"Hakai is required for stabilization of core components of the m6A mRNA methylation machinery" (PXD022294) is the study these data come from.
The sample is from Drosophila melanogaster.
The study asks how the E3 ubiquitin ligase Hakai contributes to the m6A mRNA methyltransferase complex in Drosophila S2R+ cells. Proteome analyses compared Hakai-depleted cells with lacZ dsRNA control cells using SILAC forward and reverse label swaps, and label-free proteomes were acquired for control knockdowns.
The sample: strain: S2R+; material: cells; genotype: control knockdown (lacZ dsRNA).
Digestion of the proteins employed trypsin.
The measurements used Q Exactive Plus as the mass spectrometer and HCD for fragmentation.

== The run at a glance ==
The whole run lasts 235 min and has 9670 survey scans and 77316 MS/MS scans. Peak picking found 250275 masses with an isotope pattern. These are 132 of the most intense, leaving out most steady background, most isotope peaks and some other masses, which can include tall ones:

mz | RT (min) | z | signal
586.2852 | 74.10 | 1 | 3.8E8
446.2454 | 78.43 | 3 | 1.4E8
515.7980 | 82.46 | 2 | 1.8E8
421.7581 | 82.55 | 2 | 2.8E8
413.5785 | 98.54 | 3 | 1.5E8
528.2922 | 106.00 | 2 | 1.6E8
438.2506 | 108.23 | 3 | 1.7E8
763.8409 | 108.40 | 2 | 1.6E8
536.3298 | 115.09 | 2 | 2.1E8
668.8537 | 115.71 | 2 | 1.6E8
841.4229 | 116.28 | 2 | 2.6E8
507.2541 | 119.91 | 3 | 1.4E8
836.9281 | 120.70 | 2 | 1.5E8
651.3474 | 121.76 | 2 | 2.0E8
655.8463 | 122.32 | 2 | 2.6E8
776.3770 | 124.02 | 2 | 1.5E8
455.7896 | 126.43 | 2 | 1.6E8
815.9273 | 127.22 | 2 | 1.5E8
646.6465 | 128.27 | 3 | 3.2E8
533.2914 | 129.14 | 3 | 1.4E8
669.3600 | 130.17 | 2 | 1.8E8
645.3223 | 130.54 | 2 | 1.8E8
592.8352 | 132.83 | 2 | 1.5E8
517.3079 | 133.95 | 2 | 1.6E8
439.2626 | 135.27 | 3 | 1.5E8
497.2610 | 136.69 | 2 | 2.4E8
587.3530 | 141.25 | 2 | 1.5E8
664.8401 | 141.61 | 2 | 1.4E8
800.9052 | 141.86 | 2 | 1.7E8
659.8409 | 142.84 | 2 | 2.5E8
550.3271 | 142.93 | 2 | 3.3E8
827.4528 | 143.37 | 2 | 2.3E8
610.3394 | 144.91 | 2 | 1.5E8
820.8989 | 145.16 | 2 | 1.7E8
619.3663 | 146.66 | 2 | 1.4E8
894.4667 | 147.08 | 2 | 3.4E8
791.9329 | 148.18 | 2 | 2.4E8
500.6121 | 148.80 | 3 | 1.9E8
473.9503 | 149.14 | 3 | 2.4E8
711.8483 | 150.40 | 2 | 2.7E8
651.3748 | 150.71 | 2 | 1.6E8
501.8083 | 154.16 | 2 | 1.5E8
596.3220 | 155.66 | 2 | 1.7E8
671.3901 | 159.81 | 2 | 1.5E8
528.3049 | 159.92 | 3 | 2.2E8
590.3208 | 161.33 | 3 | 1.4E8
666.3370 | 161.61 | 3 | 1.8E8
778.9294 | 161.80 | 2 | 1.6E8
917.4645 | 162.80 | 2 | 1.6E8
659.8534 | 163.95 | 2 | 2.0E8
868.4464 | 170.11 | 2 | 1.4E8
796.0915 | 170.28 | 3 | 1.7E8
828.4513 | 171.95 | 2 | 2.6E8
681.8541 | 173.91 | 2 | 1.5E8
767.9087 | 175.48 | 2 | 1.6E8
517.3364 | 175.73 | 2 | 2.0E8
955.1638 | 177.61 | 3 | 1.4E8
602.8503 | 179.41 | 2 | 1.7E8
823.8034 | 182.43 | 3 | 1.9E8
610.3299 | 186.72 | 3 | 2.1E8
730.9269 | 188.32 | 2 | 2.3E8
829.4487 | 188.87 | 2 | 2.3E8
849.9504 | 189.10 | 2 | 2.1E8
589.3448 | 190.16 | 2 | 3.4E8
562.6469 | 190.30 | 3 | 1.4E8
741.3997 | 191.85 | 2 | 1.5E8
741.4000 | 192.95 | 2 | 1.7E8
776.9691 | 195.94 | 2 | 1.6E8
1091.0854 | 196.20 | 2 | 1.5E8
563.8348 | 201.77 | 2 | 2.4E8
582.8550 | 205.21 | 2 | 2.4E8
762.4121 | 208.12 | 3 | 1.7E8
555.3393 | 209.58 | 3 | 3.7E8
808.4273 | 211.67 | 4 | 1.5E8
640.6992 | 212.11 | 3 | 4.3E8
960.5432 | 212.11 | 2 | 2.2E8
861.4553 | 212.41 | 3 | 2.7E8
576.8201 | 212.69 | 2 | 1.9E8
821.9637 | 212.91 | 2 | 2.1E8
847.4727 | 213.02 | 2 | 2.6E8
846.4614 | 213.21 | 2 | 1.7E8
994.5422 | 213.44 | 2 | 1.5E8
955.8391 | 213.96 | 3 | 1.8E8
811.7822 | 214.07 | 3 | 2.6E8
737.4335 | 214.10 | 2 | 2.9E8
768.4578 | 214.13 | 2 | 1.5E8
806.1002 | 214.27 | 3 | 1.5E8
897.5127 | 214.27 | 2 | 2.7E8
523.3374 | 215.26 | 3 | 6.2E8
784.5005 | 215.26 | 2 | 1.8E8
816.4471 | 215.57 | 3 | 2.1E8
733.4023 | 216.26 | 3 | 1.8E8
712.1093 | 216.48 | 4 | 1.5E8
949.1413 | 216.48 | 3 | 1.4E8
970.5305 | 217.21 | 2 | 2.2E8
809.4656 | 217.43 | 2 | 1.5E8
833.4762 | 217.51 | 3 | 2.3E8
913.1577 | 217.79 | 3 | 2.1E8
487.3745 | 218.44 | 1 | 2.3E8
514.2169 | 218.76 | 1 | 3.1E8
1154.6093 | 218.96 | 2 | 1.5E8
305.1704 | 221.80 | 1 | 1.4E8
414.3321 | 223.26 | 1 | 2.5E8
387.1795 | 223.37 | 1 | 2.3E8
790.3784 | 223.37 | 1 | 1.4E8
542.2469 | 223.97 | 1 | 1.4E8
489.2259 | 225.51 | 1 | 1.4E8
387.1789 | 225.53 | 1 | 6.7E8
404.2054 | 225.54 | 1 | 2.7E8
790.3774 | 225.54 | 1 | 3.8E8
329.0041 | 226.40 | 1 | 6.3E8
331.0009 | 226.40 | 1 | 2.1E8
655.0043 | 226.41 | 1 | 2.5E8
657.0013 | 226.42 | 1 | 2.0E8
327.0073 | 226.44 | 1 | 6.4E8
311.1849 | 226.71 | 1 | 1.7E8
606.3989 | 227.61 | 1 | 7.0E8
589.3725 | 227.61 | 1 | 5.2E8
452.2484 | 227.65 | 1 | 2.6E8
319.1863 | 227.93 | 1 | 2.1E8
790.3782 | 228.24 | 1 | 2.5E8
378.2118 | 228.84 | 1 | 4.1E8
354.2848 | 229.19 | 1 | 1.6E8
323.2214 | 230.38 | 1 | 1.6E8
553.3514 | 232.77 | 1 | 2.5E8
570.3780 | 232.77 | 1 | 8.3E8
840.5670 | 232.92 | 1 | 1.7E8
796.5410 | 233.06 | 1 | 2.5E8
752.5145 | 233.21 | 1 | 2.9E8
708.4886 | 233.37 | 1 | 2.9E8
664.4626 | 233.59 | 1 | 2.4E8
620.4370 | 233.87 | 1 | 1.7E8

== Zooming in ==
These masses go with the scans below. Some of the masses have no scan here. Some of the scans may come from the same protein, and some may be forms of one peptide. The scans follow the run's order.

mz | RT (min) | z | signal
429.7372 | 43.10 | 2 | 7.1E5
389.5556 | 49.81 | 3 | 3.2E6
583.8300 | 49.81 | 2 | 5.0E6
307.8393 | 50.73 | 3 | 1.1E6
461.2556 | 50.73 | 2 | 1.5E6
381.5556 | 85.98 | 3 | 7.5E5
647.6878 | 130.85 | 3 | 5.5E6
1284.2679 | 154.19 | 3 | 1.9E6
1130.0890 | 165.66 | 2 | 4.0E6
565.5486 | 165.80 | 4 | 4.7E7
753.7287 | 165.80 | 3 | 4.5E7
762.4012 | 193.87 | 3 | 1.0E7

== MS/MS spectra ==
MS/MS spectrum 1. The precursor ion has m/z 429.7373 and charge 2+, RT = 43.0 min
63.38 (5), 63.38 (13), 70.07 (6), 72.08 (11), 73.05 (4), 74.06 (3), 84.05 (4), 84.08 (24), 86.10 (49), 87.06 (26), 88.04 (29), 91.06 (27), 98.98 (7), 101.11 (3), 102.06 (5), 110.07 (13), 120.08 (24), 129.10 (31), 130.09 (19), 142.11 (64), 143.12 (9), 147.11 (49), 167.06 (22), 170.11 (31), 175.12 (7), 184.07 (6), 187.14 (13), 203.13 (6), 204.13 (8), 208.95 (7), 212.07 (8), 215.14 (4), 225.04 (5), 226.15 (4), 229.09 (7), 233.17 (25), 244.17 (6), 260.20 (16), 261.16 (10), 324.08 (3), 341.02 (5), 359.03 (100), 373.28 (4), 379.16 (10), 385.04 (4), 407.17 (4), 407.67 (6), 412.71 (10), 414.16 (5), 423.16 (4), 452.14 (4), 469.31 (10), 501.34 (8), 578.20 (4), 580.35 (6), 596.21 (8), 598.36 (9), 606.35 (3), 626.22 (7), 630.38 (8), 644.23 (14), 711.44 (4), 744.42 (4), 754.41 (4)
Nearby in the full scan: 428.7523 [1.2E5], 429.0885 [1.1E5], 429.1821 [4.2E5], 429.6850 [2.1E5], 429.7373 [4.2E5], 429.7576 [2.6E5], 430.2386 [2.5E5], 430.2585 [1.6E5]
Peak assignments:
imm(L/I)	86.10
y1	147.11
y1-H2O	129.10
a1	87.06
imm(K-NH3)	84.08
y1-NH3	130.09
y2	260.20
y5	630.38
y4	501.34
b2-NH3	212.07
b2	229.09
imm(E)	102.06
y3	373.28
imm(E-H2O)	84.05
y6	744.42
imm(K)	101.11
Potential peptides:
1) NNEQLLK: 0.99

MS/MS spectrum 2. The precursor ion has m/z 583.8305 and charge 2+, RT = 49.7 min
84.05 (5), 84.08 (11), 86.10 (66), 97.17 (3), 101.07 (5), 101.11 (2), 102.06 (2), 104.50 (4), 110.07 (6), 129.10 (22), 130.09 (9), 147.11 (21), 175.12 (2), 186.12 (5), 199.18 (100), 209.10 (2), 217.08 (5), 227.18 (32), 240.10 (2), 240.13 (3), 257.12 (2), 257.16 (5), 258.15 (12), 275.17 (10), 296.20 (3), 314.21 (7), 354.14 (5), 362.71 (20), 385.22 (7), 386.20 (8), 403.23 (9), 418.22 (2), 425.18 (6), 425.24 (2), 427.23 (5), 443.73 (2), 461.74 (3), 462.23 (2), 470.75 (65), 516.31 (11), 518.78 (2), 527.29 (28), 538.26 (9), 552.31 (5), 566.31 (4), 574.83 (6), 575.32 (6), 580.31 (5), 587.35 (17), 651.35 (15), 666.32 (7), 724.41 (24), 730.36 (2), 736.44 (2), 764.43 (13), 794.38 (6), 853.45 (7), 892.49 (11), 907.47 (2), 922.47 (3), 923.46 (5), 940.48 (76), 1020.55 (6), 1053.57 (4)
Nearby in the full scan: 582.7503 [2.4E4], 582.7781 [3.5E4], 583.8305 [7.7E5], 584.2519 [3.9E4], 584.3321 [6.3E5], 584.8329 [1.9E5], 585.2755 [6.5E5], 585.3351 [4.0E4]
Peak assignments:
a2	199.18
y8	940.48
imm(L/I)	86.10
y8^2+	470.75
b2	227.18
y9^2+	527.29
y6	724.41
y1-H2O	129.10
y1	147.11
y6^2+	362.71
y5	587.35
b6	651.35
b7	764.43
y2-NH3	258.15
y4	516.31
imm(K-NH3)	84.08
b8	892.49
y2	275.17
y1-NH3	130.09
y3	403.23
y3-NH3	386.20
y3-H2O	385.22
b3	314.21
y7	853.45
imm(H)	110.07
prec-NH3^2+	575.32
internal-SEHA	425.18
b9	1020.55
prec-H2O^2+	574.83
imm(Q)	101.07
y7^2+	427.23
y2-H2O	257.16
internal-SE	217.08
internal-SEH	354.14
imm(E-H2O)	84.05
y8-NH3	923.46
b5	580.31
a5	552.31
y9	1053.57
y8-H2O	922.47
y8-H2O^2+	461.74
b3-H2O	296.20
internal-QQ	257.12
imm(E)	102.06
y7-H2O^2+	418.22
y9-NH3^2+	518.78
a7	736.44
y8-NH3^2+	462.23
b4-H2O	425.24
internal-HA	209.10
imm(K)	101.11
Potential peptides:
1) LISEHAIQQK: 0.99

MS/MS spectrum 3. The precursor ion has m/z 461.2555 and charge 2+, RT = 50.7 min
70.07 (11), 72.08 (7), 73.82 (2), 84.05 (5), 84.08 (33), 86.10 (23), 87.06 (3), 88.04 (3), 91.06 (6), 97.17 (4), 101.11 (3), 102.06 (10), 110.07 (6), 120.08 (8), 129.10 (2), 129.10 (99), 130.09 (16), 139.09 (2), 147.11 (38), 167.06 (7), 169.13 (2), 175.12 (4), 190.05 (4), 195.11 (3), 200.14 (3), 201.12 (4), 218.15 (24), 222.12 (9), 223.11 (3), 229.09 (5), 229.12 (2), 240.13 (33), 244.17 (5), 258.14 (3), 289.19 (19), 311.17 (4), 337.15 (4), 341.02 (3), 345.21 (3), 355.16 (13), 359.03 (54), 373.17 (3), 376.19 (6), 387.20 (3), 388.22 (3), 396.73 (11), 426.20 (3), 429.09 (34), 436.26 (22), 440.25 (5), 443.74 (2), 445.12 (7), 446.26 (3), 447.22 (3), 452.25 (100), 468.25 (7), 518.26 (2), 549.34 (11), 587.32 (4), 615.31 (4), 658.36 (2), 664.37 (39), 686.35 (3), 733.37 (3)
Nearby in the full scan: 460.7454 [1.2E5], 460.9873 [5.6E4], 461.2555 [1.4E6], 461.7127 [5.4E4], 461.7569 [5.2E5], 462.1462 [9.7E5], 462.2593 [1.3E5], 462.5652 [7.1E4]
Peak assignments:
prec-H2O^2+	452.25
y1-H2O	129.10
y6	664.37
y1	147.11
imm(K-NH3)	84.08
b2-H2O	240.13
y2	218.15
imm(L/I)	86.10
y4	436.26
y3	289.19
y1-NH3	130.09
b3-H2O	355.16
y7^2+	396.73
y5	549.34
a1	102.06
imm(F)	120.08
b4-H2O	468.25
internal-DLF	376.19
imm(E-H2O)	84.05
y2-NH3	201.12
b5-H2O	615.31
b6-H2O	686.35
y7-NH3^2+	388.22
imm(K)	101.11
imm(D)	88.04
y2-H2O	200.14
b3	373.17
internal-DLFA	447.22
b2	258.14
internal-DL	229.12
Potential peptides:
1) EKDLFAAK: 0.99

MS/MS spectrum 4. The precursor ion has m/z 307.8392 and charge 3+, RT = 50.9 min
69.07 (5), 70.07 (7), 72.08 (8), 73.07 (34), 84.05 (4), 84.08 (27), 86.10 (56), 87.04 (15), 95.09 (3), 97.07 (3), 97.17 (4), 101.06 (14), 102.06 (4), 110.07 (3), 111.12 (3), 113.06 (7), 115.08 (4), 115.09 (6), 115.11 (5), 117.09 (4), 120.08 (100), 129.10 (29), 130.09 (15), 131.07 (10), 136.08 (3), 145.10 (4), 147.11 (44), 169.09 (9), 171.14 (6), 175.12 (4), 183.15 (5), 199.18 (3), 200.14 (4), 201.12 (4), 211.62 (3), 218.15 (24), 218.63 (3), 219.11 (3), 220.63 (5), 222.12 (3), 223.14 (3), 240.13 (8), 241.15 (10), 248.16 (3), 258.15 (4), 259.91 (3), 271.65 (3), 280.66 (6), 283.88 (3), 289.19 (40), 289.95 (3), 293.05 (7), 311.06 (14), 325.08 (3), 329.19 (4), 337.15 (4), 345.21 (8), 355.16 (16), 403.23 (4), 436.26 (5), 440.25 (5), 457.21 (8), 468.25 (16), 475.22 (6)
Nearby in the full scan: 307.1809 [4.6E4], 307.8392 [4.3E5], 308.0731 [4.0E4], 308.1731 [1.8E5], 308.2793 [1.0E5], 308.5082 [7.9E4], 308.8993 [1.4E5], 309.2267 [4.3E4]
The same neutral mass as scan 3, in a different charge state and at about the same time. The peaks in common include scan 3's b2, y1, y2, y3 and y4.
Peak assignments:
imm(F)	120.08
imm(L/I)	86.10
y1	147.11
y3	289.19
y1-H2O	129.10
imm(K-NH3)	84.08
y2	218.15
b4-H2O	468.25
b3-H2O	355.16
y1-NH3	130.09
b2-H2O	240.13
y4	436.26
y2-NH3	201.12
y2-H2O	200.14
y3^2+	145.10
a1	102.06
b2	258.15
imm(E-H2O)	84.05
y4^2+	218.63
internal-FA	219.11
Potential peptides:
1) EKDLFAAK: 0.99

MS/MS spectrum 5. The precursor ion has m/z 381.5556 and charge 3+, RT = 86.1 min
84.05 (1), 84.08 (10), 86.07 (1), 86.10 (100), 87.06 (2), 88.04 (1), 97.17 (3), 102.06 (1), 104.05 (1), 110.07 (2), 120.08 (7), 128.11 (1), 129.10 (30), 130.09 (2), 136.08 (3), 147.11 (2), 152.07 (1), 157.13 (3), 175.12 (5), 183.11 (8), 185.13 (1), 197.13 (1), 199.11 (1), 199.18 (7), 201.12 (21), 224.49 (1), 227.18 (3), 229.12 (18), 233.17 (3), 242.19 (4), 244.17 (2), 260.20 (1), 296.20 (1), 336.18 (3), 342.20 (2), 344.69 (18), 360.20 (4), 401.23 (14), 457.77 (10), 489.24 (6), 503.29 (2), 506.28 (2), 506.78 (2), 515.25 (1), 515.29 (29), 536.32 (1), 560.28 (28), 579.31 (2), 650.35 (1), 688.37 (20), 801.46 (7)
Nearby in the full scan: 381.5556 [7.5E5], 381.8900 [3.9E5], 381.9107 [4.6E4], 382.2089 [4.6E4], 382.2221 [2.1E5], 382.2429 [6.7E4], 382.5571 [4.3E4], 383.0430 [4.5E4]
Peak assignments:
imm(L/I)	86.10
y9^2+	515.29
y5	560.28
a2	201.12
y6	688.37
b2	229.12
y6^2+	344.69
y7^2+	401.23
imm(K-NH3)	84.08
y8^2+	457.77
internal-IL-CO	199.18
y7	801.46
y4	489.24
y1	175.12
internal-LK	242.19
y3	360.20
y6-NH3^2+	336.18
internal-IL	227.18
b3	342.20
y9-H2O^2+	506.28
imm(N)	87.06
y9-NH3^2+	506.78
imm(E-H2O)	84.05
imm(D)	88.04
imm(E)	102.06
Potential peptides:
1) LDILKAENAR: 0.99

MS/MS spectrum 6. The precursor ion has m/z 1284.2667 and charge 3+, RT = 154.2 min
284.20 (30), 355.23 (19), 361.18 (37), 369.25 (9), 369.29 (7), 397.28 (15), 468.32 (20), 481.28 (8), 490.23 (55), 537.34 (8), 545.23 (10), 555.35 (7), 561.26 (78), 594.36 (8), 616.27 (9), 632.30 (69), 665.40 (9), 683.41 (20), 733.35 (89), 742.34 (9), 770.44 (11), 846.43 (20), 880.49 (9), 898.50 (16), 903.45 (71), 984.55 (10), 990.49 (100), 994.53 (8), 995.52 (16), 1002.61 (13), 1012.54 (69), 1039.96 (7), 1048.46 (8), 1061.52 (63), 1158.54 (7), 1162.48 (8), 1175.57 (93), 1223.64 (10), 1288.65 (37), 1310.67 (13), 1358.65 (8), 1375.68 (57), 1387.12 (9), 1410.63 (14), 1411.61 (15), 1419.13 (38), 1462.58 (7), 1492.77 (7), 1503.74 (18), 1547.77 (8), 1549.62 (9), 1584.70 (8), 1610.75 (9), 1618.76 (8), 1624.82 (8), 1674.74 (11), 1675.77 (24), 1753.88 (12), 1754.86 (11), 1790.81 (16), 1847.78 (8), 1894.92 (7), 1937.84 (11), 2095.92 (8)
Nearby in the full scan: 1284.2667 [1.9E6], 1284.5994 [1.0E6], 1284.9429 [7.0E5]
Peak assignments:
y10	990.49
y12	1175.57
y7	733.35
y5	561.26
y9	903.45
y6	632.30
b10	1012.54
y11	1061.52
y14	1375.68
y4	490.23
y28^2+	1419.13
y3	361.18
y13	1288.65
b3	284.20
y8	846.43
b5	468.32
b7	683.41
internal-AVLA	355.23
y15	1503.74
b10-NH3	995.52
y18	1790.81
b9	898.50
b4	397.28
b13	1310.67
b17	1753.88
b8	770.44
y19	1937.84
b12	1223.64
a10	984.55
b9-H2O	880.49
b7-H2O	665.40
y28-CH4SO^2+	1387.12
y16	1618.76
b10-H2O	994.53
b16	1624.82
y21^2+	1048.46
y21	2095.92
y14-NH3	1358.65
b6-H2O	537.34
y21-NH3^2+	1039.96
b6	555.35
y12-NH3	1158.54
a4	369.29
b19-NH3	1894.92
b15-H2O	1492.77
Potential peptides:
1) LAVLASQSQNPNSSLNESAM[Oxidation]DGDQSLNASGLTAAEEGR picked at isotope +2: 0.99

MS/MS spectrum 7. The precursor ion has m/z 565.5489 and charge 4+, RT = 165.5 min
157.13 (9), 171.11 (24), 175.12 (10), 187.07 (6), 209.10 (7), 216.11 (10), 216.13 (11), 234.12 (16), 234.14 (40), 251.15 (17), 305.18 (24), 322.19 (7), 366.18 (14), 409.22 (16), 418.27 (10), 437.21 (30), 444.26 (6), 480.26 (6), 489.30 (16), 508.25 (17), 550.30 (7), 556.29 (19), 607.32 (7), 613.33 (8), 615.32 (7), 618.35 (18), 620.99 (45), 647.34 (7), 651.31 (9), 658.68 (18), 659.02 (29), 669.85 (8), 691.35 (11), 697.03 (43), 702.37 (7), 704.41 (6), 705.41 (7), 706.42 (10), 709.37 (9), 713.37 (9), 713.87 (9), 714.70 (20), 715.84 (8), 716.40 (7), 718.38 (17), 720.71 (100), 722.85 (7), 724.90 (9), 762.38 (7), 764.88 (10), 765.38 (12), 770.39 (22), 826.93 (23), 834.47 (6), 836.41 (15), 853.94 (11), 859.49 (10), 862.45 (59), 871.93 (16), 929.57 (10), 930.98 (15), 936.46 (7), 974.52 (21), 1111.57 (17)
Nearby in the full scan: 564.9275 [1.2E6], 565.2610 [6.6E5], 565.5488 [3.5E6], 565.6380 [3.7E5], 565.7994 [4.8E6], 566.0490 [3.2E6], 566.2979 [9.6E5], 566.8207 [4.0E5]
Peak assignments:
y20^3+	720.71
y16^2+	862.45
y17^3+	620.99
y19^3+	697.03
y2	234.14
internal-ADLH	437.21
y18^3+ isotope	659.02
b2	171.11
y3	305.18
y15^2+	826.93
y14^2+	770.39
y9	974.52
y10^2+	556.29
y6	618.35
y18^3+	658.68
y10	1111.57
internal-LH	251.15
y5	489.30
y17^2+	930.98
internal-DLH	366.18
b14^2+ isotope	765.38
y16-NH3^2+	853.94
y2-H2O	216.13
b14^2+	764.88
y8	859.49
y4	418.27
y13^2+ isotope	713.87
y13^2+	713.37
y12^2+	669.85
internal-LHA	322.19
b6	607.32
internal-HA	209.10
internal-AD	187.07
Potential peptides:
1) VADLHALNSNLHDQIEALASK: 0.99

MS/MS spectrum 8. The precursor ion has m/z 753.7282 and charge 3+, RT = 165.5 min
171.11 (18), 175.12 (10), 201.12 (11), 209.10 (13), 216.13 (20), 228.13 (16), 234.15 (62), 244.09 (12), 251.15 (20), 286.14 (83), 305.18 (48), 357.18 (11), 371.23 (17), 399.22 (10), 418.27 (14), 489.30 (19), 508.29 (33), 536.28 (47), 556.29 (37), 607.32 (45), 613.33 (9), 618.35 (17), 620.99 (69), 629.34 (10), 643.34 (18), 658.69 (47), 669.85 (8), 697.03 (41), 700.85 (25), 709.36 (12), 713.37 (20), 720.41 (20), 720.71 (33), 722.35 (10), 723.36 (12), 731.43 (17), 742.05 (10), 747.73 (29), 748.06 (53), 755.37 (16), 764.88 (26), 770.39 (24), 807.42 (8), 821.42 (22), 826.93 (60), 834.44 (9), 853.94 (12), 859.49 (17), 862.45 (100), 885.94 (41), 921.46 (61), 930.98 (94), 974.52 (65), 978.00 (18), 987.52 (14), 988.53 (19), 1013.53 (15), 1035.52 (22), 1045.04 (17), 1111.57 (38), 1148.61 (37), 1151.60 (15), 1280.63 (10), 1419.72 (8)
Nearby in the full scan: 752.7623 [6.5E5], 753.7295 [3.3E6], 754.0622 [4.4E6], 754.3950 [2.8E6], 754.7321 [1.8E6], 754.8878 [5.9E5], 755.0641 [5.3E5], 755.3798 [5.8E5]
Same neutral mass as scan 7, in a different charge state and at about the same time. Recurring here: that scan's y13^2+, y14^2+, y15^2+, y16^2+, y17^2+, y18^3+, y19^3+ and y20^3+.
Peak assignments:
y16^2+	862.45
y17^2+	930.98
b3	286.14
y9	974.52
y2	234.15
y15^2+	826.93
prec-NH3^3+	748.06
y3	305.18
b5	536.28
y18^3+	658.69
b6	607.32
y19^3+	697.03
b16^2+	885.94
y10	1111.57
b11	1148.61
y10^2+	556.29
a5	508.29
y20^3+	720.71
prec-H2O^3+	747.73
b14^2+	764.88
b13^2+	700.85
y14^2+	770.39
b10	1035.52
b15^2+	821.42
b7	720.41
y2-H2O	216.13
y13^2+	713.37
internal-LH	251.15
y5	489.30
b18^2+	978.00
b12^2+	643.34
b2	171.11
a4	371.23
y6	618.35
y7	731.43
y19^2+	1045.04
y8	859.49
internal-LN	228.13
b19^2+	1013.53
y4	418.27
y18^2+	987.52
internal-HA	209.10
internal-DQ	244.09
y16-NH3^2+	853.94
internal-DQI	357.18
y4-NH3^2+	201.12
b4	399.22
b8	834.44
y12^2+	669.85
Potential peptides:
1) VADLHALNSNLHDQIEALASK: 0.99

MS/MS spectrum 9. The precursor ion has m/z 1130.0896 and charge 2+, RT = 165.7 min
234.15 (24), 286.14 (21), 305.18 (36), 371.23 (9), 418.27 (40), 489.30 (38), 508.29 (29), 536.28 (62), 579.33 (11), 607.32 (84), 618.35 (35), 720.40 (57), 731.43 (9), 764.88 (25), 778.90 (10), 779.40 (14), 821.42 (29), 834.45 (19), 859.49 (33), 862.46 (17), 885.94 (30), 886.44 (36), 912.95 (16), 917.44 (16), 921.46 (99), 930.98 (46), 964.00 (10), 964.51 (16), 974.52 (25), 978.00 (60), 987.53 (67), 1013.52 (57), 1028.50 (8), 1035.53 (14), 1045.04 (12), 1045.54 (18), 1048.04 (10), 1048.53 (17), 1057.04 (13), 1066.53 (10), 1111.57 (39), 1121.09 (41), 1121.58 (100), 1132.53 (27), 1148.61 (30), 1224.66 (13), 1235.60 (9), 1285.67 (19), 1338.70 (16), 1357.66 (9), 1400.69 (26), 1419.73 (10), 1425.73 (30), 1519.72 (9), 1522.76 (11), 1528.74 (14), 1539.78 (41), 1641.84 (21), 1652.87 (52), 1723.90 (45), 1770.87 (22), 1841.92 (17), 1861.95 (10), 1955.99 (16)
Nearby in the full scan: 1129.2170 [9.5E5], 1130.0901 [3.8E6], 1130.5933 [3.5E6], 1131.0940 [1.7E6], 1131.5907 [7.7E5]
Same neutral mass as scan 7, in a different charge state and at about the same time. The peaks in common include scan 7's y4, y5, y6, y8, y9, y10, y16^2+ and y17^2+.
Peak assignments:
prec-NH3^2+	1121.58
b6	607.32
y18^2+	987.53
b5	536.28
b18^2+	978.00
b7	720.40
b19^2+	1013.52
y15	1652.87
y17^2+	930.98
y16	1723.90
y14	1539.78
prec-H2O^2+	1121.09
y4	418.27
y10	1111.57
y5	489.30
y3	305.18
b16^2+ isotope	886.44
y6	618.35
y8	859.49
b16^2+	885.94
y13	1425.73
b11	1148.61
b15^2+	821.42
a5	508.29
b13	1400.69
b14^2+	764.88
y9	974.52
y2	234.15
b16	1770.87
b3	286.14
b15	1641.84
b12	1285.67
b8	834.45
y19^2+ isotope	1045.54
b17	1841.92
b20-NH3^2+	1048.53
y16^2+	862.46
b17-NH3^2+	912.95
y12	1338.70
b10	1035.53
b14	1528.74
b20^2+	1057.04
y11	1224.66
y19^2+	1045.04
y14-NH3	1522.76
a6	579.33
b20-H2O^2+	1048.04
y7	731.43
Potential peptides:
1) VADLHALNSNLHDQIEALASK: 0.99

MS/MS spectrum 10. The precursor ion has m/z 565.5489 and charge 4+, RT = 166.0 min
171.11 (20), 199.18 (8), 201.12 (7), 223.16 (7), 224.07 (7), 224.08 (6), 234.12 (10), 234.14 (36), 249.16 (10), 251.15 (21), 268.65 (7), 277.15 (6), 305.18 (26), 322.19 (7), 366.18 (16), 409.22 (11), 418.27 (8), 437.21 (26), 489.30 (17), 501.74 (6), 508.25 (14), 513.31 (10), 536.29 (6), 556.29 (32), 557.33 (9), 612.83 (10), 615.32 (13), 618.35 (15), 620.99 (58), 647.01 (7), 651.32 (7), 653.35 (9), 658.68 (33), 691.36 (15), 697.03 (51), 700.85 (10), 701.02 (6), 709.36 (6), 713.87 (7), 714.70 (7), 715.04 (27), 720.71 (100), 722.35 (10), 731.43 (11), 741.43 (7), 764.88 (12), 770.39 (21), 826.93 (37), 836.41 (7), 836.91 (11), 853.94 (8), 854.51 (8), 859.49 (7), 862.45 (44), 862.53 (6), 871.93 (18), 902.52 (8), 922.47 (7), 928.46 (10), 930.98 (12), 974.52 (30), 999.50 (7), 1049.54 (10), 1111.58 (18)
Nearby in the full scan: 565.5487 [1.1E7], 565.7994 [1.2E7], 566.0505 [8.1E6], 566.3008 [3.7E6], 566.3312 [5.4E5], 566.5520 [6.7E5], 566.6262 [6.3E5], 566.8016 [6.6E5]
The same precursor as scan 7 and at about the same time. Recurring here: that scan's y14^2+, y15^2+, y16^2+, y17^2+, y17^3+, y18^3+, y19^3+ and y20^3+.
Peak assignments:
y20^3+	720.71
y17^3+	620.99
y19^3+	697.03
y16^2+	862.45
y15^2+	826.93
y2	234.14
y18^3+	658.68
y10^2+	556.29
y9	974.52
internal-ADLH	437.21
y3	305.18
internal-LH	251.15
y14^2+	770.39
b2	171.11
y10	1111.58
y5	489.30
internal-DLH	366.18
y6	618.35
y17^2+	930.98
b14^2+	764.88
y7	731.43
b13^2+	700.85
y11^2+	612.83
y16-NH3^2+	853.94
y4	418.27
internal-LHA	322.19
internal-LH-CO	223.16
y17-NH3^2+	922.47
b5^2+	268.65
y4-NH3^2+	201.12
y8	859.49
b5	536.29
Potential peptides:
1) VADLHALNSNLHDQIEALASK: 0.99

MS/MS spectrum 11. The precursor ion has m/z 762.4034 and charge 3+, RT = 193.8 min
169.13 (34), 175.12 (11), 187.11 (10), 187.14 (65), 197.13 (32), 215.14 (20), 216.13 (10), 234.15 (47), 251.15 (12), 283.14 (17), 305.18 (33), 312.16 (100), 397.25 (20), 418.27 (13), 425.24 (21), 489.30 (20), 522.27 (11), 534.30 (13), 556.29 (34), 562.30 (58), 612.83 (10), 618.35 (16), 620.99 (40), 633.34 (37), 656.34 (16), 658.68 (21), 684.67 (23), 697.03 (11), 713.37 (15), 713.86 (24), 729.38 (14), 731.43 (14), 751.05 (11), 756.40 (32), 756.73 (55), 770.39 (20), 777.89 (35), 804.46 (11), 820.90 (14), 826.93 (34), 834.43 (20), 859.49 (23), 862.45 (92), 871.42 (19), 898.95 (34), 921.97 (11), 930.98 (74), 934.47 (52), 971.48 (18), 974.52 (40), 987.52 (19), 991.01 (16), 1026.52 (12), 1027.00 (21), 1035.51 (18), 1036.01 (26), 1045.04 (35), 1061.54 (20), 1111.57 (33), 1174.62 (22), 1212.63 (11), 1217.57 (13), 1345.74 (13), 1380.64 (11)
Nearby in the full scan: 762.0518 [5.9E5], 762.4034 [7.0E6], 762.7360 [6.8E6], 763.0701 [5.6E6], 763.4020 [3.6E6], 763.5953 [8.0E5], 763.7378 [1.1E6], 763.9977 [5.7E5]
Compared with scan 7, this peptide measures about 26.02 Da heavier. Shared peaks include scan 7's y10^2+, y13^2+, y14^2+, y15^2+, y16^2+, y17^2+, y18^3+ and y19^3+. Shifted by that mass, divided by the ion's charge: that scan's b2 to 197.13, b6 to 633.34, b14^2+ to 777.89.
Peak assignments:
b3	312.16
y16^2+	862.45
y17^2+	930.98
b5	562.30
prec-NH3^3+	756.73
b17^2+	934.47
y2	234.15
y9	974.52
b6	633.34
y19^2+	1045.04
b14^2+	777.89
y15^2+	826.93
b16^2+	898.95
a2	169.13
y10^2+	556.29
y3	305.18
y10	1111.57
b2	197.13
prec-H2O^3+	756.40
b13^2+	713.86
y8	859.49
b11	1174.62
y18^3+	658.68
b4	425.24
y14^2+	770.39
b15^2+	834.43
y5	489.30
a4	397.25
b10	1061.54
y18^2+	987.52
b18^2+	991.01
b12^2+	656.34
y6	618.35
y13^2+	713.37
y7	731.43
y4	418.27
a5	534.30
internal-LH	251.15
b10-H2O^2+	522.27
y17-H2O^2+	921.97
y19^3+	697.03
y11^2+	612.83
y2-H2O	216.13
Potential peptides:
1) [Delta:H(2)C(2)]-VADLHALNSNLHDQIEALASK: 0.75
2) none of these: 0.25

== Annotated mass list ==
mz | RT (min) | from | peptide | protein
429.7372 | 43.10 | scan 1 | NNEQLLK | Mgtor
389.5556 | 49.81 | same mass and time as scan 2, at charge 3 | LISEHAIQQK | Mgtor
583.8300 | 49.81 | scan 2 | LISEHAIQQK | Mgtor
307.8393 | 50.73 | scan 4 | EKDLFAAK | Mgtor
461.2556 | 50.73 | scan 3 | EKDLFAAK | Mgtor
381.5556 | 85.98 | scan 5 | LDILKAENAR | Mgtor
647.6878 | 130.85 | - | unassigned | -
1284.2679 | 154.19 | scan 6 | LAVLASQSQNPNSSLNESAM[Oxidation]DGDQSLNASGLTAAEEGR picked at isotope +2 | Mgtor
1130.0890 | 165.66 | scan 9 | VADLHALNSNLHDQIEALASK | Mgtor
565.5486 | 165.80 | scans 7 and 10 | VADLHALNSNLHDQIEALASK | Mgtor
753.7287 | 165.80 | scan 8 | VADLHALNSNLHDQIEALASK | Mgtor
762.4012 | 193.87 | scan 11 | [Delta:H(2)C(2)]-VADLHALNSNLHDQIEALASK (uncertain) | Mgtor, if the peptide is right

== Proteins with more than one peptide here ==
- Scans 1, 2, 3, 4, 5, 6, 7, 8, 9 and 10: 6 peptides of Nucleoprotein TPR (Mgtor, A1Z8P9). These scans cover residues 1141-1206 and 1214-1241 of its 2346 residues. Scan 11 may belong here too.